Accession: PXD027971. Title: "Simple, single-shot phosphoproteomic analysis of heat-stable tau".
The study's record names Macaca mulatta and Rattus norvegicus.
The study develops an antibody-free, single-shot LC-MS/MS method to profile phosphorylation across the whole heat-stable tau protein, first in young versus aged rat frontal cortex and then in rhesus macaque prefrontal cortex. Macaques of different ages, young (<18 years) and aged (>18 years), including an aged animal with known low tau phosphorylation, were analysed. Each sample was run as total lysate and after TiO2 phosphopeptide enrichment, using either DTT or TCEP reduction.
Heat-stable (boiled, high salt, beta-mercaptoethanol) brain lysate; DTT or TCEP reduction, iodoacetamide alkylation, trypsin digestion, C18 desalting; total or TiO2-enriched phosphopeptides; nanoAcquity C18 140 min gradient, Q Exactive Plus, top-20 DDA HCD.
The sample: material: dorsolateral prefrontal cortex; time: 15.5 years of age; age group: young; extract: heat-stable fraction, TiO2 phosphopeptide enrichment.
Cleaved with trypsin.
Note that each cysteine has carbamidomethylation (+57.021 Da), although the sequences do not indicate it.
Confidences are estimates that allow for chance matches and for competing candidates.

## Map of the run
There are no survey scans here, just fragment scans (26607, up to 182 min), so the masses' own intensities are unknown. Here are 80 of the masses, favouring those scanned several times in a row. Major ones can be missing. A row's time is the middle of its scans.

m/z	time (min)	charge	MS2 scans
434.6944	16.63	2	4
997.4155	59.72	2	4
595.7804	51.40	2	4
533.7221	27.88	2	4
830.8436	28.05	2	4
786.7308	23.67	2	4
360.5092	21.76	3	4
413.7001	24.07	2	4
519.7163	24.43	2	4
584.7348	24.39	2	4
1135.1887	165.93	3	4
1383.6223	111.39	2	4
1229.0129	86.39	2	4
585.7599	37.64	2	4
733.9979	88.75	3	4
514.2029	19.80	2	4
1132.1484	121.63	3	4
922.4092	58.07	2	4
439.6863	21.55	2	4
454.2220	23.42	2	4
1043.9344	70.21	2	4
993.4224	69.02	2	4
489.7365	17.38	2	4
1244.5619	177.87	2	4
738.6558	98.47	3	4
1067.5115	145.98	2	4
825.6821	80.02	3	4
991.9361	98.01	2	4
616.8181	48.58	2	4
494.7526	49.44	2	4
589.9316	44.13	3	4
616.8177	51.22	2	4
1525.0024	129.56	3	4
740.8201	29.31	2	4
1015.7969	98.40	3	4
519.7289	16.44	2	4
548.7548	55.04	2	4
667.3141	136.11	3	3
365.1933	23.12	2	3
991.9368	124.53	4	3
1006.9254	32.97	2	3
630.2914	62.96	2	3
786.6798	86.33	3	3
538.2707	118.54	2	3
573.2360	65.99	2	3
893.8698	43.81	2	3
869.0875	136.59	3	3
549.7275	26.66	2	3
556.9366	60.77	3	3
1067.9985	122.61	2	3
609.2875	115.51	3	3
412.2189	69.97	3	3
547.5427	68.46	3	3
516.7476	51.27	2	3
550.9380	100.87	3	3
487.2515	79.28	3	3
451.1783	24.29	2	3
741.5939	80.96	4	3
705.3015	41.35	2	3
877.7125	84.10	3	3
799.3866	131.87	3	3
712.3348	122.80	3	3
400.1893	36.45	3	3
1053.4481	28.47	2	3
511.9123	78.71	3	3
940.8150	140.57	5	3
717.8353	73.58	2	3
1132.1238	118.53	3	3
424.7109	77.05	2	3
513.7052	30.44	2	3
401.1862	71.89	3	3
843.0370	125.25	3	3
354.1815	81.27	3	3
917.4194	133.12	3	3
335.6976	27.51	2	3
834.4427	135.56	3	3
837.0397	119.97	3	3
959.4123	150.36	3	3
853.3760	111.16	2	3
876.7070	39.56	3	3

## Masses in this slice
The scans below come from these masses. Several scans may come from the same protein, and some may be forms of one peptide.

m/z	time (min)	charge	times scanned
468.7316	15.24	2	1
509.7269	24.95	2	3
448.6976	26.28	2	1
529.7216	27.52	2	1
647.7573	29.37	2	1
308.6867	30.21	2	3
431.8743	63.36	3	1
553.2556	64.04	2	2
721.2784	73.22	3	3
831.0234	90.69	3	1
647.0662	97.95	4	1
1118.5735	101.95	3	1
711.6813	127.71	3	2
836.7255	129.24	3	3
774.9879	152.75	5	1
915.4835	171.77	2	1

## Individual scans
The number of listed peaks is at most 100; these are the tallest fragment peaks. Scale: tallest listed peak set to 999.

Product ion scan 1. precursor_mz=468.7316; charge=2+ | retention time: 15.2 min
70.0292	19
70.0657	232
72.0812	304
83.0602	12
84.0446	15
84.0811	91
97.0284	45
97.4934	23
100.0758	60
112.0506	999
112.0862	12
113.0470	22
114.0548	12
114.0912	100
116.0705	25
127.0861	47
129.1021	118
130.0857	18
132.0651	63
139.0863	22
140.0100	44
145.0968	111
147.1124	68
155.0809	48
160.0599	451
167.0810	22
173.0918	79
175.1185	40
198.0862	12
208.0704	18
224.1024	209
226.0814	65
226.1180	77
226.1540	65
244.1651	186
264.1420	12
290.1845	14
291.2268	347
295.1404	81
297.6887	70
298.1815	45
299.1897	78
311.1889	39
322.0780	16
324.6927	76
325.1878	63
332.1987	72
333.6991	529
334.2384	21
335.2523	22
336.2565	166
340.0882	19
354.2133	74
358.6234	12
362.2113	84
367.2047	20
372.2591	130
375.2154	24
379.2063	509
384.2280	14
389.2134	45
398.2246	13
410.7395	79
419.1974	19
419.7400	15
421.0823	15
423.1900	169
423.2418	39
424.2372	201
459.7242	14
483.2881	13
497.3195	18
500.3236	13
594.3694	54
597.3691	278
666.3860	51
Matched peaks:
147.11: y1
244.17: y2
372.26: y3
500.32: y4
597.37: y5
299.19: y5^2+
173.09: b2
340.09: b3
129.10: y1-H2O
130.09: y1-NH3
226.15: y2-H2O
483.29: y4-NH3
666.39: y6-H3PO4
333.70: y6-H3PO4^2+
384.23: y7-H3PO4^2+
155.08: b2-H2O
322.08: b3-H2O
145.10: a2
419.74: parent-H3PO4^2+
459.72: parent-H2O^2+
354.21: internal-PQK
70.07: imm(P)
84.04: imm(Q-NH3)
84.08: imm(K-NH3)
ID: ATS(+79.97)PQKPK (0.99)

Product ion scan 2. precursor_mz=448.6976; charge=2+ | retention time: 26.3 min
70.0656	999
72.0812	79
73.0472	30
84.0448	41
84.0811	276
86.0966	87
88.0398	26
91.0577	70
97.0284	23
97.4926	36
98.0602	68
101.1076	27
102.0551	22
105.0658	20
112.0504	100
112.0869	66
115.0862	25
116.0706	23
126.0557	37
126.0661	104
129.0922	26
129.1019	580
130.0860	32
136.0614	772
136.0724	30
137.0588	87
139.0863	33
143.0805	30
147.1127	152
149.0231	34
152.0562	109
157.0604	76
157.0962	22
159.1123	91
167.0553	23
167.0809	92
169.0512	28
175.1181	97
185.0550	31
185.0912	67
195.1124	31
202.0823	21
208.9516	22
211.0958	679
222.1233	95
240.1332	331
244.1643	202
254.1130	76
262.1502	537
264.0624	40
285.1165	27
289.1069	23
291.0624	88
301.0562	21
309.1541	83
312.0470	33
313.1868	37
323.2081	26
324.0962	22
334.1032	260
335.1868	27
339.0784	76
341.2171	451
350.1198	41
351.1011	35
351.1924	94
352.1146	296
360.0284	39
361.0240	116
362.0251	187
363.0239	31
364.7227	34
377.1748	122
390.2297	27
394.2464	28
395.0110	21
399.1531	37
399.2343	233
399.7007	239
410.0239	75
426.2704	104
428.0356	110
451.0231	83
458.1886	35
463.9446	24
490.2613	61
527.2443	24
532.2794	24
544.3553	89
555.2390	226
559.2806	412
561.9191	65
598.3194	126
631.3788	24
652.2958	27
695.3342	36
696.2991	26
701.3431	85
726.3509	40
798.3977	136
Matched peaks:
175.12: y1
262.15: y2
377.17: y3
490.26: y4
240.13: b2
559.28: y5-H3PO4
222.12: b2-H2O
309.15: b3-H3PO4
84.04: a1
84.08: imm(K-NH3)
86.10: imm(L/I)
88.04: imm(D)
101.11: imm(K)
112.09: imm(R-NH3)
ID: (-17.03)-QKS(+79.97)IDSR (0.99)

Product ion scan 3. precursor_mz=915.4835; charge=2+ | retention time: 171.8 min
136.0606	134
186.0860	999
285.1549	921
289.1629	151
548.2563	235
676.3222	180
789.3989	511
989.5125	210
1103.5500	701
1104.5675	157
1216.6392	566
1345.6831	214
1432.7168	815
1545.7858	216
Matched peaks:
289.16: y2
548.26: y4
676.32: y5
789.40: y6
989.51: y8
1103.55: y9
1216.64: y10
1345.68: y11
1432.72: y12
1545.79: y13
186.09: b2
285.15: b3
ID: ANVISELNSILQQMNR (0.99)

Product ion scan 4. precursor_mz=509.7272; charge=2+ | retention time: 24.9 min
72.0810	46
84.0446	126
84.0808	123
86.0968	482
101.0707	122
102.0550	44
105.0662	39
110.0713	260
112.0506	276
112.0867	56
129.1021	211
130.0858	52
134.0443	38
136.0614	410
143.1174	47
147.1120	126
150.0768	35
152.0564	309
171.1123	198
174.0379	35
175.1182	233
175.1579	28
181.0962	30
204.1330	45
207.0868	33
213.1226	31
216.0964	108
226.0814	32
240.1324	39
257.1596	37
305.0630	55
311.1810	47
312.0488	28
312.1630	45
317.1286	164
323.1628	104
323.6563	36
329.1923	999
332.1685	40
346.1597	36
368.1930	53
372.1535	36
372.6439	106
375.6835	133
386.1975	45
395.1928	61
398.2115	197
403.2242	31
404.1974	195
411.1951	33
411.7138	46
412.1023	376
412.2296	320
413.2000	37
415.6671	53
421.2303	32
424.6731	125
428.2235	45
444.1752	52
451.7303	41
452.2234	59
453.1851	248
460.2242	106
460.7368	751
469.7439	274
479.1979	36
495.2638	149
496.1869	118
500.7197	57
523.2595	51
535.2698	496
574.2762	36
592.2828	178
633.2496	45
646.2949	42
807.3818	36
Matched peaks:
175.12: y1
329.19: y3
496.19: y4
633.25: y5
317.13: y5^2+
424.67: y7^2+
453.19: y8^2+
171.11: b2
386.20: b4
523.26: b5
311.18: y3-H2O
312.16: y3-NH3
398.21: y4-H3PO4
535.27: y5-H3PO4
332.17: y6-H3PO4^2+
372.15: y6-H2O^2+
372.64: y6-NH3^2+
375.68: y7-H3PO4^2+
415.67: y7-H2O^2+
807.38: y8-H3PO4
404.20: y8-H3PO4^2+
444.18: y8-H2O^2+
240.13: b3-H2O
368.19: b4-H2O
592.28: b6-H3PO4
143.12: a2
495.26: a5
460.74: parent-H3PO4^2+
500.72: parent-H2O^2+
216.10: internal-SQ
305.06: internal-HS(+79.97)
84.04: imm(Q-NH3)
86.10: imm(L/I)
101.07: imm(Q)
110.07: imm(H)
112.09: imm(R-NH3)
ID: LGSQHS(+79.97)PGR (0.99)

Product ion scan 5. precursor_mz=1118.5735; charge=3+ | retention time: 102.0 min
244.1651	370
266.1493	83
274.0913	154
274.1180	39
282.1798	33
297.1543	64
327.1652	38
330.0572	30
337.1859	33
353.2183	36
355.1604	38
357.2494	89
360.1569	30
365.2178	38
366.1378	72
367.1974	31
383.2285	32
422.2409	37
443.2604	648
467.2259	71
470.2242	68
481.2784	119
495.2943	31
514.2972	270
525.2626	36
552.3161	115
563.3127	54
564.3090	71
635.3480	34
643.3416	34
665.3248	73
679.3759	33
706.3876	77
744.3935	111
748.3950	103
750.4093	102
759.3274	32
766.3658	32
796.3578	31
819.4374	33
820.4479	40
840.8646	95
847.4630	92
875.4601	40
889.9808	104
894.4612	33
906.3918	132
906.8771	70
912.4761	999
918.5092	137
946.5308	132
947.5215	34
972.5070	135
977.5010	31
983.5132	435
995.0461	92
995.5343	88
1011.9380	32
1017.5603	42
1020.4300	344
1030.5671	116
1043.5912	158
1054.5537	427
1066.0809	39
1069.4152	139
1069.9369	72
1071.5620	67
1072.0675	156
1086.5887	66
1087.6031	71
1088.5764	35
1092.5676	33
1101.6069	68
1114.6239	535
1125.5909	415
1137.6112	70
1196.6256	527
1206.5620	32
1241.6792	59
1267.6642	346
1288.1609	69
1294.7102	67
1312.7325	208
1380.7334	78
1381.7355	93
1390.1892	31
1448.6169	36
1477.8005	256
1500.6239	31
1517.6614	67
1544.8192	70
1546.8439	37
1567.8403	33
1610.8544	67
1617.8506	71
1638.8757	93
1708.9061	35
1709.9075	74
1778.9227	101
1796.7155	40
Matched peaks:
443.26: y4
514.30: y5
643.34: y6
744.39: y7
912.48: y9
983.51: y10
1054.55: y11
1125.59: y12
1196.63: y13
1267.66: y14
1380.73: y15
1477.80: y16
266.15: b3
337.19: b4
552.32: b6
750.41: b8
847.46: b9
918.51: b10
1114.62: b12
1312.73: b14
1567.84: b17
1638.88: b18
1709.91: b19
894.46: y9-H2O
1546.84: y17-H3PO4
1617.85: y18-H3PO4
972.51: y22-H3PO4^2+
1071.56: y24-H3PO4^2+
367.20: b8-NH3^2+
1294.71: b14-H2O
1778.92: b20-H3PO4
889.98: b20-H3PO4^2+
995.05: b22-H3PO4^2+
1030.57: b23-H3PO4^2+
1066.08: b24-H3PO4^2+
1101.61: b25-H3PO4^2+
282.18: internal-PLA
297.15: internal-APQ
327.17: internal-PTGA
353.22: internal-PLAA
365.22: internal-PAPV
470.22: internal-PATEA
481.28: internal-PPASK
495.29: internal-PLAAAA
525.26: internal-PTPTGA
1072.07: y24-H3PO4^2+ 13C
1381.74: y15 13C
ID: APPASKPTPAPVPTPTGAAS(+79.97)PLAAAAAPATEAPQAK (0.99)

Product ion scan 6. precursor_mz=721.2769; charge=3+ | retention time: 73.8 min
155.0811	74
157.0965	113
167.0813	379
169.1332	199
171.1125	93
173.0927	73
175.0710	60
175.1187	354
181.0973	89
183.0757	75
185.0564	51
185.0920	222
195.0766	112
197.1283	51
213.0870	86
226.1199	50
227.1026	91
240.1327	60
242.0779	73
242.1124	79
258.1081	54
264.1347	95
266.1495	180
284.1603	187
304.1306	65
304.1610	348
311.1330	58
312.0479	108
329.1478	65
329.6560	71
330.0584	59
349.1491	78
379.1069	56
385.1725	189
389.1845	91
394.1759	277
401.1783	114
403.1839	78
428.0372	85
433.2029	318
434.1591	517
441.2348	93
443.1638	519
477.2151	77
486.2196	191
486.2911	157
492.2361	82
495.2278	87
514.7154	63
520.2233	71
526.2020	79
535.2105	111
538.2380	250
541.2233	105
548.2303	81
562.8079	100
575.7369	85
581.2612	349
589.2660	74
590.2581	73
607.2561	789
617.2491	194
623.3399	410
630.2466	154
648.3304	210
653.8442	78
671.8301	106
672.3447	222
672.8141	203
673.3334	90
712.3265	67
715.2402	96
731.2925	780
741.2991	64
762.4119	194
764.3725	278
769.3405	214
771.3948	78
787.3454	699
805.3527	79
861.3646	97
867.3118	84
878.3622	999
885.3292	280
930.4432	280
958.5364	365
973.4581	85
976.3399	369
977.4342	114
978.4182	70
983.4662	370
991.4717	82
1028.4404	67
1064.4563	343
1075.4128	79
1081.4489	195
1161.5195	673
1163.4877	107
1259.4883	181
Matched peaks:
175.12: y1
304.16: y2
433.20: y3
548.23: y4
976.34: y7
1075.41: y8
1259.49: y10
630.25: y10^2+
401.18: b3
538.24: b4
617.25: y5-H3PO4
731.29: y6-H3PO4
878.36: y7-H3PO4
977.43: y8-H3PO4
1064.46: y9-H3PO4
1161.52: y10-H3PO4
581.26: y10-H3PO4^2+
520.22: b4-H2O
607.26: b5-H3PO4
304.13: b5-H3PO4^2+
805.35: b7-H3PO4
885.33: b7-H2O
403.18: b7-H3PO4^2+
443.16: b7-H2O^2+
495.23: b9-H3PO4^2+
535.21: b9-H2O^2+
157.10: internal-PS-CO
167.08: internal-PS-H2O
185.09: internal-PS
266.15: internal-PSV-H2O
284.16: internal-PSV
ID: ERDHS(+79.97)PTPSVFNS(+79.97)DEER (0.99)

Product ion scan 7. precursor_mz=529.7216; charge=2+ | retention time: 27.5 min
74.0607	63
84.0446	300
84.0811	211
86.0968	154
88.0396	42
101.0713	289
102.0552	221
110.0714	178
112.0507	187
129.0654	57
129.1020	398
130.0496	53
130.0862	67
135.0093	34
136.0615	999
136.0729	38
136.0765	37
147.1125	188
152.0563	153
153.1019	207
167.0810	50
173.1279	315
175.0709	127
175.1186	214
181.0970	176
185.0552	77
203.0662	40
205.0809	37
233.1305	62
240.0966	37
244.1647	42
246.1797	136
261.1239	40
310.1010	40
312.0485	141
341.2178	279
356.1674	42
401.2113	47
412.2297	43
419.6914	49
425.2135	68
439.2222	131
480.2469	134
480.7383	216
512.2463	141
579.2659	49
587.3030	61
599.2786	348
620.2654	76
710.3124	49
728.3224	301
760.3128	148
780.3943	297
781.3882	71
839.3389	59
Matched peaks:
175.12: y1
425.21: y3
512.25: y4
599.28: y5
728.32: y6
203.07: b2
710.31: y6-H2O
419.69: y7-H2O^2+
185.06: b2-H2O
88.04: a1
175.07: a2
84.04: imm(E-H2O)
101.07: imm(Q)
102.06: imm(E)
136.08: imm(Y)
ID: DSQESSSYR (0.99)

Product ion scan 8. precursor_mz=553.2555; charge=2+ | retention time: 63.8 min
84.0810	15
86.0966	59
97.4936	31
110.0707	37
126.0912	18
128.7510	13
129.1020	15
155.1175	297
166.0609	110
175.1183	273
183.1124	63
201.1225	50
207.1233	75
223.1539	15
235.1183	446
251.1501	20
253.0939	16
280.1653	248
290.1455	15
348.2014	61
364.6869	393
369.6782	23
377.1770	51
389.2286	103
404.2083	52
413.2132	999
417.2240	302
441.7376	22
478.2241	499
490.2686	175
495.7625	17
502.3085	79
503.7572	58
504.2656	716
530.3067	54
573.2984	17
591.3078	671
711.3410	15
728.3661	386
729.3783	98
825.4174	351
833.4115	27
Matched peaks:
175.12: y1
290.15: y2
377.18: y3
478.22: y4
591.31: y5
728.37: y6
364.69: y6^2+
825.42: y7
413.21: y7^2+
573.30: y5-H2O
711.34: y6-NH3
404.21: y7-H2O^2+
183.11: b2-H3PO4
280.17: b3-H3PO4
417.22: b4-H3PO4
530.31: b5-H3PO4
833.41: b8-H3PO4
253.09: a2
504.27: parent-H3PO4^2+
207.12: internal-PH-CO
223.15: internal-HI-CO
235.12: internal-PH
251.15: internal-HI
348.20: internal-IPH
86.10: imm(L/I)
110.07: imm(H)
ID: S(+79.97)IPHITSDR (0.99)

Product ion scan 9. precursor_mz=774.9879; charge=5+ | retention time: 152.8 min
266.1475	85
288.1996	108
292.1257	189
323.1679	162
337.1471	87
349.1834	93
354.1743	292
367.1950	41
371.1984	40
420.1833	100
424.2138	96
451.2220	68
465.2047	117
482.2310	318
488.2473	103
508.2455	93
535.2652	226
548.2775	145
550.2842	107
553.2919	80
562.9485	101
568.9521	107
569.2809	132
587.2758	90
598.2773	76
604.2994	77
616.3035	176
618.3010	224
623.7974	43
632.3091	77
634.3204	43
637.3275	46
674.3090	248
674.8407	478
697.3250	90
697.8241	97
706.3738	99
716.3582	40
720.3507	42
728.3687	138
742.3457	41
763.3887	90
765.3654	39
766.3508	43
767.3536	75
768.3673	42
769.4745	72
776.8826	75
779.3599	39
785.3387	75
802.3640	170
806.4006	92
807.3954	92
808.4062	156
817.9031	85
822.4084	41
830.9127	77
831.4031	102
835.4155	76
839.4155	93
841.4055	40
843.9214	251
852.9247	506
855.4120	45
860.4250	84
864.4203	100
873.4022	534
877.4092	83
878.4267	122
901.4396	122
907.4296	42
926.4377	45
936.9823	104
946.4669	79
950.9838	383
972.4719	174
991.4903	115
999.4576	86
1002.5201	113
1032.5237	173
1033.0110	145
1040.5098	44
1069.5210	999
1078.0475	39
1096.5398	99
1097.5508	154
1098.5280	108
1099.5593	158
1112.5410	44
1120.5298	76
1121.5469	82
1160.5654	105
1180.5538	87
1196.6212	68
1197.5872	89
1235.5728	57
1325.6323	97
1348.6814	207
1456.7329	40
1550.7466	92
Matched peaks:
367.20: y3
424.21: y4
587.28: y5
674.31: y6
802.36: y7
873.40: y8
972.47: y9
1069.52: y10
535.27: y10^2+
1197.59: y11
1325.63: y12
1550.75: y14
864.42: b7
1098.53: b9
618.30: b10^2+
1348.68: b11
674.84: b11^2+
852.92: b15^2+
568.95: b15^3+
901.44: b16^2+
950.98: b17^2+
634.32: b17^3+
1032.52: b18^2+
1096.54: b19^2+
1160.57: b20^2+
806.40: b21^3+
349.18: y3-H2O
785.34: y7-NH3
1180.55: y11-NH3
767.35: y14-NH3^2+
831.40: y15-NH3^2+
808.41: b14-H2O^2+
843.92: b15-H2O^2+
292.13: internal-YQ
354.17: internal-QQP
420.18: internal-YQQ
482.23: internal-QQQP
488.25: internal-PVYQ
553.29: internal-PTSAPV
616.30: internal-PVYQQ
ID: RPPEQQQPHHIPTSAPVYQQPQQQPVAQSYGGYK picked at isotope +1 (0.98)

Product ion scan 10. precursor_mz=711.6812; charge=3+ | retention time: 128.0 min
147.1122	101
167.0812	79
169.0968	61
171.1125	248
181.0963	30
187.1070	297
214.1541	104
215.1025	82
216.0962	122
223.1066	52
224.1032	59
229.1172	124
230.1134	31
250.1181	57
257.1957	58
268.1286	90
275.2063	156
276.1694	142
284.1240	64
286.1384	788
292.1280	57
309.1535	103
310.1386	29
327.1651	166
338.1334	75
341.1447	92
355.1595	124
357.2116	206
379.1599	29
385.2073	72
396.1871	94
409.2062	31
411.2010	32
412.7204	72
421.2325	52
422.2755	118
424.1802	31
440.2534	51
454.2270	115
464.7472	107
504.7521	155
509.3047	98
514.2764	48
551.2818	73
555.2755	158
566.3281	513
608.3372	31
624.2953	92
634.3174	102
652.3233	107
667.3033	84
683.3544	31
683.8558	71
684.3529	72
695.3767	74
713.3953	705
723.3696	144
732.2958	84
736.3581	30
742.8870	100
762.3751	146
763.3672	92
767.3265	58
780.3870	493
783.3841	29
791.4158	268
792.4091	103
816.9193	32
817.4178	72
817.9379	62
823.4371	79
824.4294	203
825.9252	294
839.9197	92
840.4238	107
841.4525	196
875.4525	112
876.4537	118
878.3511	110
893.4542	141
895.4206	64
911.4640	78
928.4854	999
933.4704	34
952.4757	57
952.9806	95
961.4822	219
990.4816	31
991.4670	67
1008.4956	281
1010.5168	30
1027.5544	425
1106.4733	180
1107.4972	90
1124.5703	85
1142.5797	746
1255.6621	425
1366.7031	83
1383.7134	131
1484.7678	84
Matched peaks: nothing assigned
ID: no confident match

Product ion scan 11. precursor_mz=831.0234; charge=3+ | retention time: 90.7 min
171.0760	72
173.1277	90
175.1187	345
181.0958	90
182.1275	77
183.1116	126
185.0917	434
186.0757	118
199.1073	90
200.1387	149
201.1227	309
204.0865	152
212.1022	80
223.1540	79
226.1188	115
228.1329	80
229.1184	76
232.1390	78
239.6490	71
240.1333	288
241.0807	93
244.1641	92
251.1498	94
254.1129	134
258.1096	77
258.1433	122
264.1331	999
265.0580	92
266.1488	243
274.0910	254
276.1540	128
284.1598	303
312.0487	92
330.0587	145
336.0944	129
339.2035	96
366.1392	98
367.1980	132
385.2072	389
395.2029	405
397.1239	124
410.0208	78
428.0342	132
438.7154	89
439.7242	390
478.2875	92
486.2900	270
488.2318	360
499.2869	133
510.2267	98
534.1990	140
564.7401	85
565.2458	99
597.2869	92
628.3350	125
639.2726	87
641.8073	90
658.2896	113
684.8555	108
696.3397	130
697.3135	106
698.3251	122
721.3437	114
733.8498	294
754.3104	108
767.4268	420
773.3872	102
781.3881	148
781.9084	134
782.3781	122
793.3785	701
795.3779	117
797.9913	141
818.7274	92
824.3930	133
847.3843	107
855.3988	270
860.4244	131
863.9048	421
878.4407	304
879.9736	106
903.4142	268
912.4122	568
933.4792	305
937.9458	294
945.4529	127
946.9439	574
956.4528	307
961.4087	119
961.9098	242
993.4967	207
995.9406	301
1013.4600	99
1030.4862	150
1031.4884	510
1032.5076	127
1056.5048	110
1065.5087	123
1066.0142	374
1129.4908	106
Matched peaks:
175.12: y1
478.29: y3
239.65: y3^2+
878.44: y7
439.72: y7^2+
201.12: b2
860.42: y7-H2O
488.23: y8-H2O^2+
721.34: y12-H3PO4^2+
863.90: y15-H3PO4^2+
995.94: y17-H3PO4^2+
183.11: b2-H2O
284.16: b3-H2O
385.21: b4-H2O
173.13: a2
ID: LSTTPS(+79.97)PTSS(+79.97)LHEDGVEDFRR (0.65) or LSTT(+79.97)PSPTSS(+79.97)LHEDGVEDFRR (0.05) or anything else (0.30)
Same sequence; the site is what is uncertain.

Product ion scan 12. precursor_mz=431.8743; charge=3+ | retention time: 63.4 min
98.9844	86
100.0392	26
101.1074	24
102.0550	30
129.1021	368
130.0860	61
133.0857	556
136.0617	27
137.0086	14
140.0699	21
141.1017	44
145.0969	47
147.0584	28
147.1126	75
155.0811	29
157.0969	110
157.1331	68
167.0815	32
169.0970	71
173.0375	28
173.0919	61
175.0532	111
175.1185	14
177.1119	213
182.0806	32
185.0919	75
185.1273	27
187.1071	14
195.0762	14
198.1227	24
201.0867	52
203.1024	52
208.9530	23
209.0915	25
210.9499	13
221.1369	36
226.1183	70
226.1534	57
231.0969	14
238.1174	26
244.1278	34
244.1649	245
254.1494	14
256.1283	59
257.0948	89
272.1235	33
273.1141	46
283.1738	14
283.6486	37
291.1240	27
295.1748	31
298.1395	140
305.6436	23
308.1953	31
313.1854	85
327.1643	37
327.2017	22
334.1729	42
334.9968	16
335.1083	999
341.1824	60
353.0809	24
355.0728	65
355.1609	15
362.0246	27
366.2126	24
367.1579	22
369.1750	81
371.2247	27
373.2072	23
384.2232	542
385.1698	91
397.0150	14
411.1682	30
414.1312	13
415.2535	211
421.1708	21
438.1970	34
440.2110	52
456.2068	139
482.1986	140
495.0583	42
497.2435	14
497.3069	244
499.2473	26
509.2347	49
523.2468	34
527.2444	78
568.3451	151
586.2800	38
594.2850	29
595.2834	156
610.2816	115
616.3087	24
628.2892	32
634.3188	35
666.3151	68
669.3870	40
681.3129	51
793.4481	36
Matched peaks:
147.11: y1
244.16: y2
411.17: y3
482.20: y4
595.28: y5
666.32: y6
185.09: b2
256.13: b3
385.17: b4
456.21: b5
527.24: b6
628.29: b7
129.10: y1-H2O
130.09: y1-NH3
226.15: y2-H2O
313.19: y3-H3PO4
384.22: y4-H3PO4
497.31: y5-H3PO4
568.35: y6-H3PO4
669.39: y7-H3PO4
167.08: b2-H2O
238.12: b3-H2O
367.16: b4-H2O
438.20: b5-H2O
509.23: b6-H2O
610.28: b7-H2O
681.31: b8-H2O
157.10: a2
499.25: a6
226.12: internal-AAT-H2O
244.13: internal-AAT
272.12: internal-AEA
298.14: internal-PAE
369.18: internal-PAEA
440.21: internal-PAEAA
101.11: imm(K)
102.06: imm(E)
ID: SPAEAATALAS(+79.97)PK (0.99)

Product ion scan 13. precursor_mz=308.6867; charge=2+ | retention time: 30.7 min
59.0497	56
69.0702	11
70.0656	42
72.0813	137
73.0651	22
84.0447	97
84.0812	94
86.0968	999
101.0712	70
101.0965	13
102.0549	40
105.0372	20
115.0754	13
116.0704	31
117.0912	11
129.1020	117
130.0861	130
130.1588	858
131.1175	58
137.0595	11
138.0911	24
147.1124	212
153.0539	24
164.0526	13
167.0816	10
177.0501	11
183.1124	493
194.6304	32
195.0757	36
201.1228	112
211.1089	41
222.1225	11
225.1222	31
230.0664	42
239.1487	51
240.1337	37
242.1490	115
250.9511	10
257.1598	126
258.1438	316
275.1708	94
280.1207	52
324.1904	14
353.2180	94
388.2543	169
Matched peaks: nothing assigned
ID: unknown

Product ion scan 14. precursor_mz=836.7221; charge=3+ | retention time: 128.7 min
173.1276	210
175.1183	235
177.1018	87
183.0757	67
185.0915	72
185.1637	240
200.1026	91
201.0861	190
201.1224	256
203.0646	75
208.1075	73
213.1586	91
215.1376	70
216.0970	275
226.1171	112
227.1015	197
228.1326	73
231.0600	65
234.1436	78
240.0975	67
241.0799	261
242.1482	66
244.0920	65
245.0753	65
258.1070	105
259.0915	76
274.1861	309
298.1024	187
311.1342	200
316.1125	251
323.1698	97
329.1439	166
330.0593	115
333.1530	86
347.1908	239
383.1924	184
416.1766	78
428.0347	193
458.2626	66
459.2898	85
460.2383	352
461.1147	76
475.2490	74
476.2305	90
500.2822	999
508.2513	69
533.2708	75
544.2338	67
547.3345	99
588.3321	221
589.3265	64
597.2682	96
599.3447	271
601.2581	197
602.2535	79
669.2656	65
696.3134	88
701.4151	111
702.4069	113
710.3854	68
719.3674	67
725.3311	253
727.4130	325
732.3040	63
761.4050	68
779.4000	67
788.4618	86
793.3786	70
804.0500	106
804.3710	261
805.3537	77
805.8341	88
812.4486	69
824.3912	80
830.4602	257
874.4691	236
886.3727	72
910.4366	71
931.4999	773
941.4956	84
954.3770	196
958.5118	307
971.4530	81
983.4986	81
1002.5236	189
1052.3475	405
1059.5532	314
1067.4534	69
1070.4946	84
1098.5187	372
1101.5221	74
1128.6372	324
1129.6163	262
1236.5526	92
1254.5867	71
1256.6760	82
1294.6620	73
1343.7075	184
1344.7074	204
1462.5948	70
Matched peaks:
175.12: y1
274.19: y2
500.28: y4
599.34: y5
727.41: y6
874.47: y7
931.50: y8
1002.52: y9
1059.55: y10
213.16: b2
983.50: b9
1098.52: b10
710.39: y6-NH3
779.40: b8-H2O
1254.59: b12-H3PO4
185.16: a2
804.05: parent-H3PO4^3+
226.12: internal-PGA
333.15: internal-GFQ
ID: VITTHTSGWDSS(+79.97)PGAGFQVPEVR (0.85) or VITTHTSGWDS(+79.97)SPGAGFQVPEVR (0.15)
Same sequence; the site is what is uncertain.

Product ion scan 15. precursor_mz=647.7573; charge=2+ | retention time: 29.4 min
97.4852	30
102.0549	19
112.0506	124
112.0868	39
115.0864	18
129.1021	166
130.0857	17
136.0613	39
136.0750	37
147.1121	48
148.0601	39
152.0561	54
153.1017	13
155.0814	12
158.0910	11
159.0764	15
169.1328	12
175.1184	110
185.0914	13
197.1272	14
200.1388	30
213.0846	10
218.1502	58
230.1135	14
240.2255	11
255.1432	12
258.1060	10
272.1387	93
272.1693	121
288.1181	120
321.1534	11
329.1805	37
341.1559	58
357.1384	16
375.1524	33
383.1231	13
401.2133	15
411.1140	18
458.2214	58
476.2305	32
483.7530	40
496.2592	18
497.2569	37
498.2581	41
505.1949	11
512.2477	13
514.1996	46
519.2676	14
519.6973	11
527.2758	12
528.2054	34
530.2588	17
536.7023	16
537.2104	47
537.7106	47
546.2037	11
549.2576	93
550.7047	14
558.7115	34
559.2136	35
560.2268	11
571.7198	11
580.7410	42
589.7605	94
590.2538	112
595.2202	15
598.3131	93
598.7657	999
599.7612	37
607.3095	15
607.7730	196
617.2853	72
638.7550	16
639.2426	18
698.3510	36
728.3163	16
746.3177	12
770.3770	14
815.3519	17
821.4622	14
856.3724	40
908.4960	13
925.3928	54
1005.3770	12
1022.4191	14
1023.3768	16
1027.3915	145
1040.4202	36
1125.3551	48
Relative to scan 7, the neutral mass is about 236.07 Da heavier. The peaks in common include that scan's y1, y4 and y6.
Matched peaks:
175.12: y1
512.25: y4
728.32: y6
856.37: y7
1023.38: y8
272.14: b2
158.09: y1-NH3
321.15: y2-NH3
925.39: y8-H3PO4
1005.38: y8-H2O
1040.42: y9-H3PO4
341.16: b3-H3PO4
1022.42: b9-H3PO4
598.77: parent-H3PO4^2+
638.76: parent-H2O^2+
639.24: parent-NH3^2+
102.05: imm(E)
112.09: imm(R-NH3)
136.08: imm(Y)
ID: RDS(+79.97)QESSSYR (0.95)

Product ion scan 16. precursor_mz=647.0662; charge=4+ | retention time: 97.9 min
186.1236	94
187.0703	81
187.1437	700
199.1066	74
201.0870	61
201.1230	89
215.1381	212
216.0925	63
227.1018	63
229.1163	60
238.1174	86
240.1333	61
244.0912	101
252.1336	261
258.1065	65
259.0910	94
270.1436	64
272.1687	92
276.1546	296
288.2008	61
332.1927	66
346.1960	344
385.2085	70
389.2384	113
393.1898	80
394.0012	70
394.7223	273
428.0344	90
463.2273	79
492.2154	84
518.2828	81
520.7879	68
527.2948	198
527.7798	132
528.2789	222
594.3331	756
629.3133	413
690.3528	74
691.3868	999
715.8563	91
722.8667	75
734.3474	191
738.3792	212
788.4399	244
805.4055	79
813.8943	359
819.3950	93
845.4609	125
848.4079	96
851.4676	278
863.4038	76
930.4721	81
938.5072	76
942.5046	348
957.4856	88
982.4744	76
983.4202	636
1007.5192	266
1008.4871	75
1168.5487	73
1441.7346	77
Matched peaks:
272.17: y2
594.33: y6
691.39: y7
346.20: y7^2+
788.44: y8
394.72: y8^2+
845.46: y9
942.50: y10
258.11: b3
527.29: b5
738.38: b7
851.47: b8
938.51: b9
1007.52: b10-H3PO4
187.07: internal-AD
201.09: internal-AE
201.12: internal-LS
252.13: internal-GPP
ID: AADRLPNLSS(+79.97)PSAEGPPGPPPGPAPR (0.75) or AADRLPNLSSPS(+79.97)AEGPPGPPPGPAPR (0.10) or AADRLPNLS(+79.97)SPSAEGPPGPPPGPAPR (0.05)
Same sequence; the site is what is uncertain.

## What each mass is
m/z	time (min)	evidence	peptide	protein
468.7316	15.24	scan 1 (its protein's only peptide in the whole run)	ATS(+79.97)PQKPK	Mobp (rests on one peptide)
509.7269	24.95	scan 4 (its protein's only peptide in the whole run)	LGSQHS(+79.97)PGR	Abi1 (rests on one peptide)
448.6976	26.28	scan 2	(-17.03)-QKS(+79.97)IDSR	SH3 and multiple ankyrin repeat domains 2 (G7NBN5)
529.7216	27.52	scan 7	DSQESSSYR	LASP1
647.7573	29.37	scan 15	RDS(+79.97)QESSSYR	LASP1
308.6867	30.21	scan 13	not assigned	-
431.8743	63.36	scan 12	SPAEAATALAS(+79.97)PK	NCAM1
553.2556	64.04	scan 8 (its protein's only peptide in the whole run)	S(+79.97)IPHITSDR	Crmp1 (rests on one peptide)
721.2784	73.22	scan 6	ERDHS(+79.97)PTPSVFNS(+79.97)DEER	Pre-mRNA 3'-end-processing factor FIP1 (A0A8J8XYB2)
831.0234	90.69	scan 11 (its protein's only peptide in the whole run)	LSTTPS(+79.97)PTSS(+79.97)LHEDGVEDFRR (uncertain)	TOX4, if the peptide is right (rests on one peptide)
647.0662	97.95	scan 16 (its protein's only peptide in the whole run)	AADRLPNLSS(+79.97)PSAEGPPGPPPGPAPR (site uncertain)	TOM1 (rests on one peptide)
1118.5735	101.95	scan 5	APPASKPTPAPVPTPTGAAS(+79.97)PLAAAAAPATEAPQAK	NCAM1
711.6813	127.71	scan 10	not assigned	-
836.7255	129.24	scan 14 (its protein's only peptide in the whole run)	VITTHTSGWDSS(+79.97)PGAGFQVPEVR (site uncertain)	MAP6D1 (rests on one peptide)
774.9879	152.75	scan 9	RPPEQQQPHHIPTSAPVYQQPQQQPVAQSYGGYK picked at isotope +1	LASP1
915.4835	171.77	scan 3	ANVISELNSILQQMNR	SH3 and multiple ankyrin repeat domains 2 (G7NBN5)

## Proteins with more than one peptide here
- Scans 2 and 3: 2 peptides of SH3 and multiple ankyrin repeat domains 2 (EGK_05888, G7NBN5). These scans cover residues 840-846 and 1614-1629 of its 1842 residues.
- Scans 5 and 12: 2 peptides of Neural cell adhesion molecule 1 (NCAM1, A0A1D5R867). These scans cover residues 940-975 and 996-1008 of its 1119 residues.
- Scans 7, 9 and 15: 3 peptides of LIM and SH3 domain protein 1 (LASP1, F7CPT5). These scans cover residues 144-187 of its 261 residues.